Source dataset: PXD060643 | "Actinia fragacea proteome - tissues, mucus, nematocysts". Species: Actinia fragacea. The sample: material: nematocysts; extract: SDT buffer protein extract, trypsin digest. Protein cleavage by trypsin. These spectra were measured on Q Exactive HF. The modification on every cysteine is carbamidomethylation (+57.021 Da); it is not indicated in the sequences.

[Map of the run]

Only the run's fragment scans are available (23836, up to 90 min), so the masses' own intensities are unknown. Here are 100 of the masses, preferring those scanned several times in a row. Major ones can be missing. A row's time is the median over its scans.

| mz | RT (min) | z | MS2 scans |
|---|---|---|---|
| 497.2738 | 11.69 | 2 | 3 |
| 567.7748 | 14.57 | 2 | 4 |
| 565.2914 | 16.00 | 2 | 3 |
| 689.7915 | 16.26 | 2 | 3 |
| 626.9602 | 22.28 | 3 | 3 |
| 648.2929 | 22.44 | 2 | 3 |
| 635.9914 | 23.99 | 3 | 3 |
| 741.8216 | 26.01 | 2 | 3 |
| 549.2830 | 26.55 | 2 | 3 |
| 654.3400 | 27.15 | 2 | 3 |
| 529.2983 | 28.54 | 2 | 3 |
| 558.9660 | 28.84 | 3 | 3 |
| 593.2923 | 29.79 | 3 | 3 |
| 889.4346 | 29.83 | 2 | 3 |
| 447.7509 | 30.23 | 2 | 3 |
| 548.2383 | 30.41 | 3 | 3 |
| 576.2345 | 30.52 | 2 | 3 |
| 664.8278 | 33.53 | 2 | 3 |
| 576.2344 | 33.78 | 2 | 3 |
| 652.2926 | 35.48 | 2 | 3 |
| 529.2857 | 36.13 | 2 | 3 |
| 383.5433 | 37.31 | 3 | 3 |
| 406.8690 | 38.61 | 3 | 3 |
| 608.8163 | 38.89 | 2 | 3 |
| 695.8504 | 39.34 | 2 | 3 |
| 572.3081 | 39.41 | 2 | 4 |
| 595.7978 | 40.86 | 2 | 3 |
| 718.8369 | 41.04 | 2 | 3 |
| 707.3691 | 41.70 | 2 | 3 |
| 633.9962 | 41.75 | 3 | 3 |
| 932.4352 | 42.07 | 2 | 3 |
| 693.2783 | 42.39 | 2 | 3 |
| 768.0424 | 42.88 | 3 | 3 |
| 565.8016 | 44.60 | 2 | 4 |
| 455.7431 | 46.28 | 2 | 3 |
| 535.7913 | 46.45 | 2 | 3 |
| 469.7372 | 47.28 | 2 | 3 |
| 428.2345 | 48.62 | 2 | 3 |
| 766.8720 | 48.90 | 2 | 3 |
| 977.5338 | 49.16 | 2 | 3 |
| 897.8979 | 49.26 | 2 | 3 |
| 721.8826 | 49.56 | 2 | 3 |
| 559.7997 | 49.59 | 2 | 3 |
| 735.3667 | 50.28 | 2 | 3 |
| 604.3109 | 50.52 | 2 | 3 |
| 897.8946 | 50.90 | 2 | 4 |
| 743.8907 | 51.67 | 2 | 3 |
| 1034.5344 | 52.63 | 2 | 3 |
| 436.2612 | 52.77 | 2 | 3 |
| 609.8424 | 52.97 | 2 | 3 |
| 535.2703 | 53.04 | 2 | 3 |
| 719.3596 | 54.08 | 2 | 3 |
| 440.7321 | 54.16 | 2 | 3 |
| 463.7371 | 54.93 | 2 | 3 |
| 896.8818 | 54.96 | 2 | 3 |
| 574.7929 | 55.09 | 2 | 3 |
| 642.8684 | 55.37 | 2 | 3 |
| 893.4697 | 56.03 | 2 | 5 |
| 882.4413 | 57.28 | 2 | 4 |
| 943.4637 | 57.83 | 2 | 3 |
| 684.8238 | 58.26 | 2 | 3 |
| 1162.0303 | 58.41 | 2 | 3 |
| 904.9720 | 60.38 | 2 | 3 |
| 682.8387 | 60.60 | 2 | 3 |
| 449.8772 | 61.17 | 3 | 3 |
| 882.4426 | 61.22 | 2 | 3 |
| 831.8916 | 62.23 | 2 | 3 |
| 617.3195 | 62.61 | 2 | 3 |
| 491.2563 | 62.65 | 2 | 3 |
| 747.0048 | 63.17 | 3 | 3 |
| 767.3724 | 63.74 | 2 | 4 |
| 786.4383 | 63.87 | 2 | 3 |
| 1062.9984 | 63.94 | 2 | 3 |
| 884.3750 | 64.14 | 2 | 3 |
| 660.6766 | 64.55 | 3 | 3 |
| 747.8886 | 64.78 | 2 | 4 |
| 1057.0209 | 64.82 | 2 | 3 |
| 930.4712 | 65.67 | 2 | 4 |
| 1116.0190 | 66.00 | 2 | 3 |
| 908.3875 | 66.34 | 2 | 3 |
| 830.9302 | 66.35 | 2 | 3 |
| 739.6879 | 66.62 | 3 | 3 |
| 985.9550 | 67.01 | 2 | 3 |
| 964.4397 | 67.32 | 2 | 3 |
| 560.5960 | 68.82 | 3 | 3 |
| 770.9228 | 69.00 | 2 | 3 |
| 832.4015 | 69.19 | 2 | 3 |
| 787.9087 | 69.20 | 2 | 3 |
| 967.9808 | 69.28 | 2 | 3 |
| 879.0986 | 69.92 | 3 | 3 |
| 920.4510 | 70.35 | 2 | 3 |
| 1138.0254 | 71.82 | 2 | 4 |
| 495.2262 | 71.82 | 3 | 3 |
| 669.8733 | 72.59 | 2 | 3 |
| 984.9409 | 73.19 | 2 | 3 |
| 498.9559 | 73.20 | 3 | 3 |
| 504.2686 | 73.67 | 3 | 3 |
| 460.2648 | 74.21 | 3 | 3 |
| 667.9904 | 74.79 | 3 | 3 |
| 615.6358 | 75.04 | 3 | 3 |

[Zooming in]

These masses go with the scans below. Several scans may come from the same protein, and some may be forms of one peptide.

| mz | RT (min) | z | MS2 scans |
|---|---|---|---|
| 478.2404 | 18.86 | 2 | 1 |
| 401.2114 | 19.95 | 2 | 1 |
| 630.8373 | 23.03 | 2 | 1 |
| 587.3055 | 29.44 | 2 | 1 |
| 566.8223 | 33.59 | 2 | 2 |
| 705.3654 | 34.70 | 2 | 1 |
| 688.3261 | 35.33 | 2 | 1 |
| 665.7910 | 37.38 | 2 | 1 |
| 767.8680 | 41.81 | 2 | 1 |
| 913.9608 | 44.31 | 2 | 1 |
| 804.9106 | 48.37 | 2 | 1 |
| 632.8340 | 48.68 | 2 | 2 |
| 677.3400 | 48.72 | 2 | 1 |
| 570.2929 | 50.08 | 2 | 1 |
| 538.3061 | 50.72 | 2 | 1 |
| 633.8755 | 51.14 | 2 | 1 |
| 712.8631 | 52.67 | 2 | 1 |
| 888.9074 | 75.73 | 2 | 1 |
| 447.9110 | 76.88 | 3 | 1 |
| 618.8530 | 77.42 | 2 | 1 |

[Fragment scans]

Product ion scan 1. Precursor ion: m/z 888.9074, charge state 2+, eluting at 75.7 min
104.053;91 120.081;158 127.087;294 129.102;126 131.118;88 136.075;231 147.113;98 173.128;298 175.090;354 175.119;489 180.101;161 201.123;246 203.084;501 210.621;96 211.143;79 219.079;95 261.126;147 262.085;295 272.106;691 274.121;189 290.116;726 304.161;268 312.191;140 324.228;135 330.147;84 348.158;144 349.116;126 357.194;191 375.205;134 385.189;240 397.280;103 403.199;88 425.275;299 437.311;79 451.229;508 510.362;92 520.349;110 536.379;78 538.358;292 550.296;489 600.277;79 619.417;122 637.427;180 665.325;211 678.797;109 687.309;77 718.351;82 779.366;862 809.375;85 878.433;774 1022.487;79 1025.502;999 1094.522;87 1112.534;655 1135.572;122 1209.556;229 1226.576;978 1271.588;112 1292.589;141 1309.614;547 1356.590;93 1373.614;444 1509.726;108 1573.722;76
Annotation: y1 (175.119), y2 (304.161), y3 (451.229), y4 (550.296), y5 (665.325), y6 (779.366), y7 (878.433), y8 (1025.502), y9 (1112.534), y10 (1226.576), y11 (1373.614), y11++ (687.309), y13 (1573.722), b2 (203.084), b3 (290.116), b4 (403.199), y9-H2O (1094.522), y10-NH3 (1209.556), y11-CH4SO (1309.614), y11-NH3 (1356.590), y11-NH3++ (678.797), y13-CH4SO (1509.726), b3-H2O (272.106), b4-H2O (385.189), b6-CH4SO (600.277), a2 (175.090), a4 (375.205), int(SI-CO) (173.128), int(SI) (201.123), int(MS) (219.079), int(IM(ox)) (261.126), int(M(ox)N) (262.085), int(SIM(ox)-H2O) (330.147), int(SIM(ox)) (348.158), int(M(ox)NS) (349.116), immonium M (104.053), immonium F (120.081)
Best hit: AMSIM(ox)NSFVNDVFER picked at isotope +1
Conf.: 90%
From: Histone H4 (LOC116289407, A0A6P8H706, Actinia tenebrosa)

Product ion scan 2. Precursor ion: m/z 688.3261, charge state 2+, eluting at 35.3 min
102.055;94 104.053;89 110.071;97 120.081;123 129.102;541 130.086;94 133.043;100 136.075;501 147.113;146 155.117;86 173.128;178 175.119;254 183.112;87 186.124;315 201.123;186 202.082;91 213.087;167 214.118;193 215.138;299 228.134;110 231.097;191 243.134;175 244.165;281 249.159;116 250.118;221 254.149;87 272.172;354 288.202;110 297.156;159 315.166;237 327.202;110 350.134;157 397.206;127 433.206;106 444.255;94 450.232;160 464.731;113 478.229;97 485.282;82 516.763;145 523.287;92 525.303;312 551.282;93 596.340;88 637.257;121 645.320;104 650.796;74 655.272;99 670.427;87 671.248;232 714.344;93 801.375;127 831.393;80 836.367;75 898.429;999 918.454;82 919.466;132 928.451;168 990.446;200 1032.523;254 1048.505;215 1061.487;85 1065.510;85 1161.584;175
Annotation: y1 (147.113), y3 (397.206), y9 (1061.487), b2 (186.124), b3 (315.166), b4 (478.229), y1-H2O (129.102), y1-NH3 (130.086), b3-H2O (297.156), a4 (450.232), int(GEY) (350.134), immonium E (102.055), immonium Y (136.075)
Best hit: KGEYDDAISYSK
Conf.: 60%
From: Tetratricopeptide repeat protein 28-like (LOC116287526, A0A6P8H375, Actinia tenebrosa), if the peptide is right

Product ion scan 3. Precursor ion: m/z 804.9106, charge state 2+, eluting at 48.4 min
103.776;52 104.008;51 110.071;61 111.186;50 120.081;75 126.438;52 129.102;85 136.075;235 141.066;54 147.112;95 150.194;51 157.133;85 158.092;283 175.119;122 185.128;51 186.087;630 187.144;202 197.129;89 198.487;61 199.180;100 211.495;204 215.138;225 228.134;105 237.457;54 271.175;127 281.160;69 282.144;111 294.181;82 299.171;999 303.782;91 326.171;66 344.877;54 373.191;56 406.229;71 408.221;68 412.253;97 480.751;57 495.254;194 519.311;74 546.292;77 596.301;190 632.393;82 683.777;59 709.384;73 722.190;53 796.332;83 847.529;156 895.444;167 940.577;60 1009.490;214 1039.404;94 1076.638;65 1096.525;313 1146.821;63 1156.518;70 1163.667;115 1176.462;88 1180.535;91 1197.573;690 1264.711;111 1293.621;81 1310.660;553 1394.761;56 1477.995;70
Annotation: y1 (147.112), y2 (294.181), y3 (408.221), y4 (495.254), y5 (596.301), y6 (709.384), y8 (895.444), y9 (1009.490), y10 (1096.525), y11 (1197.573), y12 (1310.660), b2 (186.087), b3 (299.171), b4 (412.253), y1-H2O (129.102), y11-NH3 (1180.535), y12-NH3 (1293.621), b3-H2O (281.160), b3-NH3 (282.144), a2 (158.092), a3 (271.175), int(AI-CO) (157.133), int(AI) (185.128), int(IT-CO) (187.144), int(IT-H2O) (197.129), int(IT) (215.138), immonium F (120.081)
Best hit: NAIITSNGELTSNFK
Conf.: 75%

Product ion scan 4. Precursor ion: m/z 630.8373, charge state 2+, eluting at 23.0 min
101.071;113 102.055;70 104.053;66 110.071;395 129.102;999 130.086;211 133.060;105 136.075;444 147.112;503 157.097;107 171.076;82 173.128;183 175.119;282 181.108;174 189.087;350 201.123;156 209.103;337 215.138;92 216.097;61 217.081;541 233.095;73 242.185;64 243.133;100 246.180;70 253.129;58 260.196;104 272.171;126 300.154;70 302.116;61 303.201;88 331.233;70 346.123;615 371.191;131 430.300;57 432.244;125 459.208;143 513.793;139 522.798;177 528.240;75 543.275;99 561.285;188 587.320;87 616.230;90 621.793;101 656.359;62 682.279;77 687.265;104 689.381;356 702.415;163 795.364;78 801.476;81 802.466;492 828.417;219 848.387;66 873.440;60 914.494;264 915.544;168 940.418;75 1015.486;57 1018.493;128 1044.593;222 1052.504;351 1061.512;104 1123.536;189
Annotation: y1 (147.112), y2 (246.180), y3 (303.201), y4 (432.244), y5 (561.285), y6 (689.381), y7 (802.466), y8 (915.544), y9 (1044.593), y9++ (522.798), y10++ (587.320), b2 (217.081), b3 (346.123), b4 (459.208), b9 (1015.486), y1-H2O (129.102), y1-NH3 (130.086), y5-H2O (543.275), y9-H2O++ (513.793), a2 (189.087), int(GV) (157.097), int(EI-CO) (215.138), int(LK) (242.185), int(EI) (243.133), immonium E (102.055)
Best hit: SEEILKEEGVK
Conf.: 99%
From: Dihydrolipoyl dehydrogenase (LOC116287806, A0A6P8H1U8, Actinia tenebrosa)

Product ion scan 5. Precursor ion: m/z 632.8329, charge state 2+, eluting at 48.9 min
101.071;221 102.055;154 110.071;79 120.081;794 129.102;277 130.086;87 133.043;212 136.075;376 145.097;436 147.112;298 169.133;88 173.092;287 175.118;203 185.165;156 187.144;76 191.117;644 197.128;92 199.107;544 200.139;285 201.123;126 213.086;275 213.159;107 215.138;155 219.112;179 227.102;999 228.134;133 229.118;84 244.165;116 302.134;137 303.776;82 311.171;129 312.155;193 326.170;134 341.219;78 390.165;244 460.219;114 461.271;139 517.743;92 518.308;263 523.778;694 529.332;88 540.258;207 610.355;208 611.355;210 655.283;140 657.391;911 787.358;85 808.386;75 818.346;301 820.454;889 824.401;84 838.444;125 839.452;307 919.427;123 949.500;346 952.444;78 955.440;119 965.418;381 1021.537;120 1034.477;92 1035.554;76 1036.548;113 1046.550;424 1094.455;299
Annotation: y1 (147.112), y4 (461.271), y6 (657.391), y7 (820.454), y8 (949.500), y9 (1046.550), y9++ (523.778), b2 (219.112), y1-H2O (129.102), y1-NH3 (130.086), a2 (191.117), int(PVN) (311.171), int(PEY) (390.165), immonium E (102.055), immonium F (120.081), immonium Y (136.075)
Best hit: AFPEYPVNSIK
Conf.: 99%
From: N(G),N(G)-dimethylarginine dimethylaminohydrolase 1-like (LOC116297031, A0A6P8I8P1, Actinia tenebrosa)
Probably co-isolated: TAEFYDYAMR/2 at m/z 633.78, with b2 (173.092), y1 (175.118), b3 (302.134), y4 (540.258), y5 (655.283), y6 (818.346), y7 (965.418), y8 (1094.455)

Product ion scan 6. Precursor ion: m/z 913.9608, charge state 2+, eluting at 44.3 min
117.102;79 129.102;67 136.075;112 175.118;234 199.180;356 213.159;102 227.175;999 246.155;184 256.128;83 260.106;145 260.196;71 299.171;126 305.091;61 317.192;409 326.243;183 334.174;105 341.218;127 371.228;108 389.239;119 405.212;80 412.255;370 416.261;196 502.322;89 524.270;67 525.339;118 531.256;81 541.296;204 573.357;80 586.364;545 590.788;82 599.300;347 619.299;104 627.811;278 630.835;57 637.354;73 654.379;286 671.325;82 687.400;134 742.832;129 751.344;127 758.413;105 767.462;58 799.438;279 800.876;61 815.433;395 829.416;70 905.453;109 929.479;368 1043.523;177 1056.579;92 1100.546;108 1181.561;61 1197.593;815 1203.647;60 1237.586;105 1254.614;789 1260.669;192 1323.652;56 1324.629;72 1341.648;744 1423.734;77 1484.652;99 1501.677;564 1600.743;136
Annotation: y1 (175.118), y2 (246.155), y3 (317.192), y4 (416.261), y6 (586.364), y8 (758.413), y9 (815.433), y10 (929.479), y11 (1043.523), y12 (1100.546), y13 (1197.593), y13++ (599.300), y14 (1254.614), y14++ (627.811), y15 (1341.648), y15++ (671.325), y16 (1501.677), y16++ (751.344), y17 (1600.743), y17++ (800.876), b2 (227.175), b3 (326.243), y13-NH3++ (590.788), y14-NH3 (1237.586), y14-NH3++ (619.299), y15-NH3 (1324.629), y16-NH3 (1484.652), y16-NH3++ (742.832), a2 (199.180), precursor-NH3++ (905.453), int(LV) (213.159), int(VC) (260.106), int(CSG) (305.091), int(GLVA) (341.218)
Best hit: ILVCSGPGNNGGDGLVAAR
Conf.: 99%
From: NAD(P)H-hydrate epimerase (LOC116286251, A0A6P8H803, Actinia tenebrosa)

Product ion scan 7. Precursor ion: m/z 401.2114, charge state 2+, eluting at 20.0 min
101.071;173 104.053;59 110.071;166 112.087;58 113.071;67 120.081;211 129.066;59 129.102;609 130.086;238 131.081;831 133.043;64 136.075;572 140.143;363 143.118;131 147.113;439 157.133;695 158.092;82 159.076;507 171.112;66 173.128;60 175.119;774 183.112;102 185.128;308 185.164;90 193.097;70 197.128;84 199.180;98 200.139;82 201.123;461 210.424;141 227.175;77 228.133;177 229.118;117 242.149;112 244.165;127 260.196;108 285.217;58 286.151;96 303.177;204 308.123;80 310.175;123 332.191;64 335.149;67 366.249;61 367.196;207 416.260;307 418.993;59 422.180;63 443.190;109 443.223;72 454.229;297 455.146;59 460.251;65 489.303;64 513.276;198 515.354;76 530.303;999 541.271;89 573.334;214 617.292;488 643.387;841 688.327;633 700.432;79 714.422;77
Annotation: y1 (147.113), y2 (310.175), y3 (367.196), y4 (454.229), y5 (617.292), y6 (688.327), b2 (185.128), y1-H2O (129.102), y1-NH3 (130.086), a2 (157.133), int(YSG) (308.123), immonium Y (136.075)
Best hit: IAYSGYK
Conf.: 99%
From: Neprilysin-like (LOC116290885, A0A6P8HBR9, Actinia tenebrosa)
Probably co-isolated: SALNIQR/2 at m/z 401.23, with b2 (159.076), y1 (175.119), y2 (303.177), y3 (416.260), y4 (530.303), y5 (643.387), y6 (714.422)

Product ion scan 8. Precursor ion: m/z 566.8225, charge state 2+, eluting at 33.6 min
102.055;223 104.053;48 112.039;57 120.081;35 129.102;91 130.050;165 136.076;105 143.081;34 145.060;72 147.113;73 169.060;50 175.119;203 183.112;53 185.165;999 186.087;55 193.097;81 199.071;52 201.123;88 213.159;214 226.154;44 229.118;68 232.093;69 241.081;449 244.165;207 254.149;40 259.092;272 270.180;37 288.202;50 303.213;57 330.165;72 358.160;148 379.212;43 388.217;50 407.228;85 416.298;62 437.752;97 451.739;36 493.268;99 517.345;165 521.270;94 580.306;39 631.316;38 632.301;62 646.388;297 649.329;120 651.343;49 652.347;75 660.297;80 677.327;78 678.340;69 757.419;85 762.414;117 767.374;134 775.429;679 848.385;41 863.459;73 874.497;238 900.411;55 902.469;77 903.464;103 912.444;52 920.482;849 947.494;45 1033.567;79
Annotation: y1 (147.113), y2 (244.165), y3 (407.228), y4 (521.270), y5 (649.329), y6 (762.414), y7 (863.459), y8 (920.482), y9 (1033.567), b2 (213.159), b3 (270.180), y1-H2O (129.102), y2-H2O (226.154), y5-NH3 (632.301), y8-H2O (902.469), y8-H2O++ (451.739), a2 (185.165), immonium Y (136.076)
Best hit: VIGTLQNYPK
Conf.: 99%
From: Neprilysin-like (LOC116290885, A0A6P8HBR9, Actinia tenebrosa)

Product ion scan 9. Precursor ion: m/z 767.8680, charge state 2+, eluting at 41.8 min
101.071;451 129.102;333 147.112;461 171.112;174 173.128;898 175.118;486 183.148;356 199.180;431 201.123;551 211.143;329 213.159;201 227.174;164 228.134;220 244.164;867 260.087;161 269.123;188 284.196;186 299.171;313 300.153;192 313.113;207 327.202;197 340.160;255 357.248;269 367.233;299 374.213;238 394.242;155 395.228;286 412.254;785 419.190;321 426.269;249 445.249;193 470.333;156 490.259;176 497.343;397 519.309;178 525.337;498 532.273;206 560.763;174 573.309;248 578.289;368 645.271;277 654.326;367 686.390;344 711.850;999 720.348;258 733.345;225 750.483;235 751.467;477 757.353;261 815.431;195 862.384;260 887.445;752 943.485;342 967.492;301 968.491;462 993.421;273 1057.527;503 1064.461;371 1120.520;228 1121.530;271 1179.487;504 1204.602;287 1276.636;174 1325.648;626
Annotation: y1 (175.118), y3 (374.213), y4 (445.249), y5 (573.309), y6 (686.390), y7 (815.431), y8 (943.485), y9 (1057.527), y10 (1204.602), b3 (260.087), b4-H2O (313.113), immonium Q (101.071)
Best hit: DGSAFNQELQAAQR
Conf.: 90%
From: Serine/arginine repetitive matrix protein 2-like isoform X1 (LOC116295916, A0A6P8HTK8, Actinia tenebrosa)

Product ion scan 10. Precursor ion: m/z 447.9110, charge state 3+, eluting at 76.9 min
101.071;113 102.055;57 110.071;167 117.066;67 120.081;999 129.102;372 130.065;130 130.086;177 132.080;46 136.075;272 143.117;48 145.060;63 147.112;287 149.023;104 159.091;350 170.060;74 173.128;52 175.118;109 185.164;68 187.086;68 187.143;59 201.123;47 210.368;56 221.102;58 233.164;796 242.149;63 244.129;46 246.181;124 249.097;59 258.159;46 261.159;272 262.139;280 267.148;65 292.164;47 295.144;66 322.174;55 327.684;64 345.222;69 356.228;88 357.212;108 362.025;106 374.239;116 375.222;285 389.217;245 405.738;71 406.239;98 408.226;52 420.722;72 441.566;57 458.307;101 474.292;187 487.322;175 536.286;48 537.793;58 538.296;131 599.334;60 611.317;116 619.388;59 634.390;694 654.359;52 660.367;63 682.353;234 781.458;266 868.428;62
Annotation: none
Best hit: none found

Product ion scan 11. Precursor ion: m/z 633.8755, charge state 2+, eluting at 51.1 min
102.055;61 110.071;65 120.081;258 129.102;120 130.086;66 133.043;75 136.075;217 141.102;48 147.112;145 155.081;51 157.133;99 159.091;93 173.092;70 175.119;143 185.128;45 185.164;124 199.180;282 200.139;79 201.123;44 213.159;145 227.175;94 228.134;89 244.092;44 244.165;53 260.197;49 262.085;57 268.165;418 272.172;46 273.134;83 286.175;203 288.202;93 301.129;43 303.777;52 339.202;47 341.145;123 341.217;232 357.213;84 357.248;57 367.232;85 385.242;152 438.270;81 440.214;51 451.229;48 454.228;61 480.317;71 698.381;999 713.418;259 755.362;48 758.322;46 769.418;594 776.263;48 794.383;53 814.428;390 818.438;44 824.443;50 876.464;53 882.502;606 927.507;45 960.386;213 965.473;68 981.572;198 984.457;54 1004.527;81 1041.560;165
Annotation: y1 (175.119), y2 (288.202), y6 (698.381), y7 (769.418), y8 (882.502), y9 (981.572), b2 (173.092), b3 (286.175), b4 (385.242), b2-H2O (155.081), b3-H2O (268.165), b4-H2O (367.232), b5-H2O (480.317), a4 (357.248), int(LA-CO) (157.133), int(LA) (185.128), int(IV-CO) (185.164), int(IV) (213.159), immonium E (102.055)
Best hit: ATIVLAPSPEIR
Conf.: 99%
From: Tetratricopeptide repeat protein 28-like (LOC116287526, A0A6P8H375, Actinia tenebrosa)
Probably co-isolated: LINLPQDVVEK/2 at m/z 634.37, with y1 (147.112), b2 (227.175), b3 (341.217), y7 (814.428), y8 (927.507), y9 (1041.560)

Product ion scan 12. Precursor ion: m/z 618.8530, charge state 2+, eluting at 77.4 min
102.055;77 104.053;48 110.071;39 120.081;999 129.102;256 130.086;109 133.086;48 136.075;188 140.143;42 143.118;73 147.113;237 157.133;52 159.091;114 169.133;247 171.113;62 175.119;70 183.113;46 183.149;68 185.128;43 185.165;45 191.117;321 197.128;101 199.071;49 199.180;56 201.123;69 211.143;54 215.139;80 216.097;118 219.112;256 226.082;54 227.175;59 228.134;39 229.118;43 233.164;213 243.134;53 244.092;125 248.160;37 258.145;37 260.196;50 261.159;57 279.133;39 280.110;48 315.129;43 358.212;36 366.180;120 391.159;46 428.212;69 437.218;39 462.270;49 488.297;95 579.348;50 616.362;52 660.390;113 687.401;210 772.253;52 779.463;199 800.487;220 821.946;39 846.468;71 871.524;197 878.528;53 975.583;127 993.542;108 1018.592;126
Annotation: y1 (147.113), y2 (260.196), y5 (616.362), y6 (687.401), y7 (800.487), y8 (871.524), y9 (1018.592), b2 (219.112), b3 (366.180), b4 (437.218), y1-H2O (129.102), y1-NH3 (130.086), a2 (191.117), int(AL-CO) (157.133), int(AL) (185.128), int(IL-CO) (199.180), int(DI-CO) (201.123), int(QD-CO) (216.097), int(IL) (227.175), int(DI) (229.118), int(QD) (244.092), int(AQD) (315.129), int(LAQD) (428.212), immonium F (120.081)
Best hit: AFFALAQDILK
Conf.: 99%
From: Ras-related protein Rab-10-like (LOC116288458, A0A6P8H6Y4, Actinia tenebrosa)

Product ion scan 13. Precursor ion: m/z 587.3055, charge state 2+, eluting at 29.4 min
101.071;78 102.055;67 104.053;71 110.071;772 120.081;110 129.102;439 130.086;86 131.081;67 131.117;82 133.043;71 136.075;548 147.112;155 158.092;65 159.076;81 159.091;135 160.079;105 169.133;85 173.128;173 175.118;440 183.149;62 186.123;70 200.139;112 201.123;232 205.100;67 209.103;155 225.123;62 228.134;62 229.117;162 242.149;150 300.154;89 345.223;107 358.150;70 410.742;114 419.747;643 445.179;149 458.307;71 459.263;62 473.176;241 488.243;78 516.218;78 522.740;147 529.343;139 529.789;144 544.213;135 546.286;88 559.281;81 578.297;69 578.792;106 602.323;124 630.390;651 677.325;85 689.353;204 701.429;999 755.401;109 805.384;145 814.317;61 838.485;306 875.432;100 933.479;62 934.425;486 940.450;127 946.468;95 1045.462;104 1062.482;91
Annotation: y1 (175.118), y3 (345.223), y4 (458.307), y5 (529.343), y6 (630.390), y7 (701.429), y8 (838.485), y8++ (419.747), y10++ (529.789), b4 (473.176), b5 (544.213), y1-NH3 (158.092), y8-H2O++ (410.742), a4 (445.179), a5 (516.218), precursor-H2O++ (578.297), precursor-NH3++ (578.792), int(HA) (209.103), int(AIG) (242.149), int(GYH) (358.150), immonium H (110.071), immonium Y (136.075)
Best hit: DGYHATAIGIR
Conf.: 99%
From: Uncharacterized protein LOC116306407 (LOC116306407, A0A6P8IYR6, Actinia tenebrosa)

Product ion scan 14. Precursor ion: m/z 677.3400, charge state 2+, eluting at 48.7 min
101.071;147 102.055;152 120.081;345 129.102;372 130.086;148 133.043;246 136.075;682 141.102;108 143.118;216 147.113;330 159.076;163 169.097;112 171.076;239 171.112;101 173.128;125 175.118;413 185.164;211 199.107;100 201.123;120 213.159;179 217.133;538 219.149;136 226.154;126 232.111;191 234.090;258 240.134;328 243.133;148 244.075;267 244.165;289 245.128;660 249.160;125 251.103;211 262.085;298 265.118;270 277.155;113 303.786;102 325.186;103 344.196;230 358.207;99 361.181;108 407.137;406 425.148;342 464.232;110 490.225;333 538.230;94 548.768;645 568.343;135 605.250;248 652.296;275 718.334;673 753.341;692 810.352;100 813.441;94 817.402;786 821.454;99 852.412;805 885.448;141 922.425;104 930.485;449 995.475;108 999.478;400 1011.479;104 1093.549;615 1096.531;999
Annotation: none
Best hit: unknown

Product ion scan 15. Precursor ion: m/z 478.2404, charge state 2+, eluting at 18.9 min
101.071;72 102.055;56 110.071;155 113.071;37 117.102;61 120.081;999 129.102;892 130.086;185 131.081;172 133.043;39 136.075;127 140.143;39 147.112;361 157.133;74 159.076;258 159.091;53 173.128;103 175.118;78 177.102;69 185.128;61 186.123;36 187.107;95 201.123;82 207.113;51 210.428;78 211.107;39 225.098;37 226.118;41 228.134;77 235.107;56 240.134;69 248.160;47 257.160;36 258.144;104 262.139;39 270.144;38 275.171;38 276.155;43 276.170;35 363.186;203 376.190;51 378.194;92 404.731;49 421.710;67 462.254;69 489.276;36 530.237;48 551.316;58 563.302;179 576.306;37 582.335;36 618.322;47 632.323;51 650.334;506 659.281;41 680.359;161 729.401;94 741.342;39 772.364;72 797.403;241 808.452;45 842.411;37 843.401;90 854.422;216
Annotation: y1 (147.112), y2 (276.155), y3 (363.186), y4 (462.254), y5 (563.302), y6 (650.334), y7 (797.403), y8 (854.422), b2 (159.076), y1-H2O (129.102), y1-NH3 (130.086), y2-H2O (258.144), y6-H2O (632.323), a2 (131.081), int(TV-CO) (173.128), int(VS) (187.107), int(TV) (201.123), int(FS-CO) (207.113), int(FS) (235.107), immonium E (102.055), immonium F (120.081)
Best hit: TGFSTVSEK
Conf.: 99%
From: Neprilysin-like (LOC116290885, A0A6P8HBR9, Actinia tenebrosa)

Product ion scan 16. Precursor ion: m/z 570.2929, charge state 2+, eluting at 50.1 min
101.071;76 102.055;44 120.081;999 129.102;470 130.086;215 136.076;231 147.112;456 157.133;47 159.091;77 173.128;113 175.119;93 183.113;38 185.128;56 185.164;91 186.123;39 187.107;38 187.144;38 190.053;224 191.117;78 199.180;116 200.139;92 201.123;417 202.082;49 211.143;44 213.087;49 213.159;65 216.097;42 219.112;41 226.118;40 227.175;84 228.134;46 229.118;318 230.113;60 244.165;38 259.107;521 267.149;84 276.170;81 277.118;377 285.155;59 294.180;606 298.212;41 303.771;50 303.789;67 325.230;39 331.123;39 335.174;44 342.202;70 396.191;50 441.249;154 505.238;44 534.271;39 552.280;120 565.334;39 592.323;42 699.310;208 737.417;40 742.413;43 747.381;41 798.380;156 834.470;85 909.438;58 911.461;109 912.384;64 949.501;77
Annotation: y1 (147.112), y3 (335.174), y6 (699.310), y7 (798.380), y8 (911.461), b2 (229.118), b3 (342.202), y1-H2O (129.102), y1-NH3 (130.086), a2 (201.123), immonium Y (136.076)
Best hit: DLLVSNYGMK
Conf.: 99%
From: a variant or close relative of Tetratricopeptide repeat protein 28-like (LOC116287526, A0A6P8H375, Actinia tenebrosa)

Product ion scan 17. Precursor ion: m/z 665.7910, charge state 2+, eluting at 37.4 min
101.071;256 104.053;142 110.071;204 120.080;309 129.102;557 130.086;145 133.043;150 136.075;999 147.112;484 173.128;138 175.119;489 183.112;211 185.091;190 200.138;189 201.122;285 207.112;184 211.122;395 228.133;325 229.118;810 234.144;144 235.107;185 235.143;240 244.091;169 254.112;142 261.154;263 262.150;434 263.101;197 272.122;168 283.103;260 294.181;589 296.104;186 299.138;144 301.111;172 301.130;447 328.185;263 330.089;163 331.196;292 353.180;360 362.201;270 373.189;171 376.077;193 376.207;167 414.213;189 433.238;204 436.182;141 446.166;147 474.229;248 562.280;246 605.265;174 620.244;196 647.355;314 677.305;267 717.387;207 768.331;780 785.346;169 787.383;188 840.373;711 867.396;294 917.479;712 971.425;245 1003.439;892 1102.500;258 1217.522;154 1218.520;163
Annotation: y1 (175.119), y2 (262.150), y4 (474.229), y5 (605.265), y6 (768.331), y7 (867.396), b3 (301.111), b3-H2O (283.103), b4-H2O (446.166), immonium M (104.053), immonium Y (136.075)
Best hit: EGNYVYMPDSR
Conf.: 99%
From: RNA helicase (LOC116298609, A0A6P8I6L8, Actinia tenebrosa)

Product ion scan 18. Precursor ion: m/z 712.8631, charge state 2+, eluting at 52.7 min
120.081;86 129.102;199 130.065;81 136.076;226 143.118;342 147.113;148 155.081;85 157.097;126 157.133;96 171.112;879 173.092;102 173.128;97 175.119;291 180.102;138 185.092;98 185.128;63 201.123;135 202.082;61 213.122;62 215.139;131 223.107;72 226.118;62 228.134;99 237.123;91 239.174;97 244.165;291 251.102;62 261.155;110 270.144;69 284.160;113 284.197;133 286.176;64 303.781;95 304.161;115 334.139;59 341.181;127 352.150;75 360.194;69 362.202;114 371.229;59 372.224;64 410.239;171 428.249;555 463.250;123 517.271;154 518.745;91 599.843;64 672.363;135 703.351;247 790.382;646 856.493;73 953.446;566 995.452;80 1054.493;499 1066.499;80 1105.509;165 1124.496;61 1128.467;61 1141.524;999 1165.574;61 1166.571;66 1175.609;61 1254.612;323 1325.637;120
Annotation: y1 (175.119), y2 (304.161), y4 (517.271), y5 (703.351), y6 (790.382), y7 (953.446), y8 (1054.493), y9 (1141.524), y10 (1254.612), y11 (1325.637), b2 (171.112), b3 (284.197), b4 (371.229), y8-H2O++ (518.745), y9-NH3 (1124.496), a2 (143.118), int(AL-CO) (157.133), int(LS-CO) (173.128), int(AL) (185.128), int(LS) (201.123), int(YS-CO) (223.107), int(YS) (251.102), int(STY-H2O) (334.139), int(STY) (352.150), immonium Y (136.076)
Best hit: VALSTYSWNVER
Conf.: 99%
From: E2 ubiquitin-conjugating enzyme (LOC116307418, A0A6P8J6M2, Actinia tenebrosa)

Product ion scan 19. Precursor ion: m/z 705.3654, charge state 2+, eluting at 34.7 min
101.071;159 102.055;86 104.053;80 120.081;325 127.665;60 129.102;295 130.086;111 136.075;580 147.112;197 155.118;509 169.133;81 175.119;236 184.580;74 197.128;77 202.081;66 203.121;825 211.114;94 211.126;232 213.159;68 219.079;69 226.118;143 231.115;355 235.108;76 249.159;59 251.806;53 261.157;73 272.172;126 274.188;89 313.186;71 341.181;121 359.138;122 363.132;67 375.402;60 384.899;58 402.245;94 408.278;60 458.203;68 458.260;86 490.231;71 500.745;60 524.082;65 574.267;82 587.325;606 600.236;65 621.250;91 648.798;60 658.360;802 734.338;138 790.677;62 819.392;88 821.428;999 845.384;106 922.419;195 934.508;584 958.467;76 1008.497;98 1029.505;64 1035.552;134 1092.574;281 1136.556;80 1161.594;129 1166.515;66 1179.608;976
Annotation: y1 (175.119), y2 (274.188), y3 (402.245), y5 (587.325), y6 (658.360), y7 (821.428), y8 (934.508), y9 (1035.552), y10 (1092.574), y11 (1179.608), b2 (231.115), y11-H2O (1161.594), b5-H2O (458.203), a2 (203.121), int(MS) (219.079), int(YA) (235.108), immonium Q (101.071), immonium M (104.053), immonium Y (136.075)
Best hit: VMSGTLYAGQQVR
Conf.: 99%
From: 116 kDa U5 small nuclear ribonucleoprotein component (LOC116306619, A0A6P8IZD7, Actinia tenebrosa)

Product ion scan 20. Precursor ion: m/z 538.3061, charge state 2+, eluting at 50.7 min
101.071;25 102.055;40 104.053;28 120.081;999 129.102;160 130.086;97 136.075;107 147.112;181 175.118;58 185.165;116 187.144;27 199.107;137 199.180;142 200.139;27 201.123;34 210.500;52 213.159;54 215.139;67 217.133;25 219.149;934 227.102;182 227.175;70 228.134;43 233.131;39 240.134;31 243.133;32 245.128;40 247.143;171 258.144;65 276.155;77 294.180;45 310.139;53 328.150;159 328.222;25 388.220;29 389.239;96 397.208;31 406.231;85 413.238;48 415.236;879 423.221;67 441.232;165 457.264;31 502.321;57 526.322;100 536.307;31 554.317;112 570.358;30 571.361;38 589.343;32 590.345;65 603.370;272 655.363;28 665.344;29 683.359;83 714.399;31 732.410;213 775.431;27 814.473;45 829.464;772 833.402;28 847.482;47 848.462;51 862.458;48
Annotation: y1 (147.112), y2 (276.155), y3 (389.239), y4 (502.321), y5 (603.370), y6 (732.410), y7 (829.464), y7++ (415.236), b2 (247.143), y1-H2O (129.102), y1-NH3 (130.086), y2-H2O (258.144), y6-H2O (714.399), y7-H2O++ (406.231), a2 (219.149), int(TL-CO) (187.144), int(PE-CO) (199.107), int(LL-CO) (199.180), int(TL) (215.139), int(PE) (227.102), int(LL) (227.175), int(LE) (243.133), int(PET-H2O) (310.139), int(PET) (328.150), int(TLL) (328.222), int(PETL) (441.232), int(ETLL) (457.264), int(PETLL) (554.317), int(PETLLE) (683.359), immonium E (102.055), immonium F (120.081)
Best hit: FVPETLLEK
Conf.: 99%
From: NAD(P)H-hydrate epimerase (LOC116286251, A0A6P8H803, Actinia tenebrosa)

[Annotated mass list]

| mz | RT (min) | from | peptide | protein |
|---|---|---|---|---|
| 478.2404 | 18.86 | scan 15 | TGFSTVSEK | Neprilysin-like (A0A6P8HBR9) |
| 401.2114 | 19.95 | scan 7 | IAYSGYK | Neprilysin-like (A0A6P8HBR9) |
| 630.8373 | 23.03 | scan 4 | SEEILKEEGVK | Dihydrolipoyl dehydrogenase (A0A6P8H1U8) |
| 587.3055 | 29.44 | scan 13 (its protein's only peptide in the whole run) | DGYHATAIGIR | Uncharacterized protein LOC116306407 (A0A6P8IYR6) (rests on one peptide) |
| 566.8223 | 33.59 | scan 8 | VIGTLQNYPK | Neprilysin-like (A0A6P8HBR9) |
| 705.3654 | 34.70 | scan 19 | VMSGTLYAGQQVR | 116 kDa U5 small nuclear ribonucleoprotein component (A0A6P8IZD7) |
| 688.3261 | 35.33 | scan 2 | KGEYDDAISYSK (uncertain) | Tetratricopeptide repeat protein 28-like (A0A6P8H375), if the peptide is right |
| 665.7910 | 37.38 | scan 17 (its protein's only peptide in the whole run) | EGNYVYMPDSR | RNA helicase (A0A6P8I6L8) (rests on one peptide) |
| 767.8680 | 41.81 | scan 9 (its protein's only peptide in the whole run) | DGSAFNQELQAAQR | Serine/arginine repetitive matrix protein 2-like isoform X1 (A0A6P8HTK8) (rests on one peptide) |
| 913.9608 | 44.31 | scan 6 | ILVCSGPGNNGGDGLVAAR | NAD(P)H-hydrate epimerase (A0A6P8H803) |
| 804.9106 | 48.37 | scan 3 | NAIITSNGELTSNFK (uncertain) | - |
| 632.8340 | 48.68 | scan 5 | AFPEYPVNSIK | N(G),N(G)-dimethylarginine dimethylaminohydrolase 1-like (A0A6P8I8P1) |
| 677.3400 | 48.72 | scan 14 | unlabelled | - |
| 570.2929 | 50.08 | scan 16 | DLLVSNYGMK | a variant or close relative of Tetratricopeptide repeat protein 28-like (A0A6P8H375) |
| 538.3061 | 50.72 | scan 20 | FVPETLLEK | NAD(P)H-hydrate epimerase (A0A6P8H803) |
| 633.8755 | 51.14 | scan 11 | ATIVLAPSPEIR | Tetratricopeptide repeat protein 28-like (A0A6P8H375) |
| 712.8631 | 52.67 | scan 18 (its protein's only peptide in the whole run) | VALSTYSWNVER | E2 ubiquitin-conjugating enzyme (A0A6P8J6M2) (rests on one peptide) |
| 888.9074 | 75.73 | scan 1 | AMSIM(ox)NSFVNDVFER picked at isotope +1 | Histone H4 (A0A6P8H706) |
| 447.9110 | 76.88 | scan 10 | unlabelled | - |
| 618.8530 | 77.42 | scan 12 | AFFALAQDILK | Ras-related protein Rab-10-like (A0A6P8H6Y4) |

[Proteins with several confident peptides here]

- Scans 6 and 20: 2 peptides of NAD(P)H-hydrate epimerase (LOC116286251, A0A6P8H803, Actinia tenebrosa). These scans cover residues 95-113 and 245-253 of its 272 residues.
- Scans 7, 8 and 15: 3 peptides of Neprilysin-like (LOC116290885, A0A6P8HBR9, Actinia tenebrosa). These scans cover residues 121-129, 670-676 and 732-741 of its 763 residues.
- Scans 11 and 16: 2 peptides of Tetratricopeptide repeat protein 28-like (LOC116287526, A0A6P8H375, Actinia tenebrosa) or of its close relatives. Scan 2 may belong here too.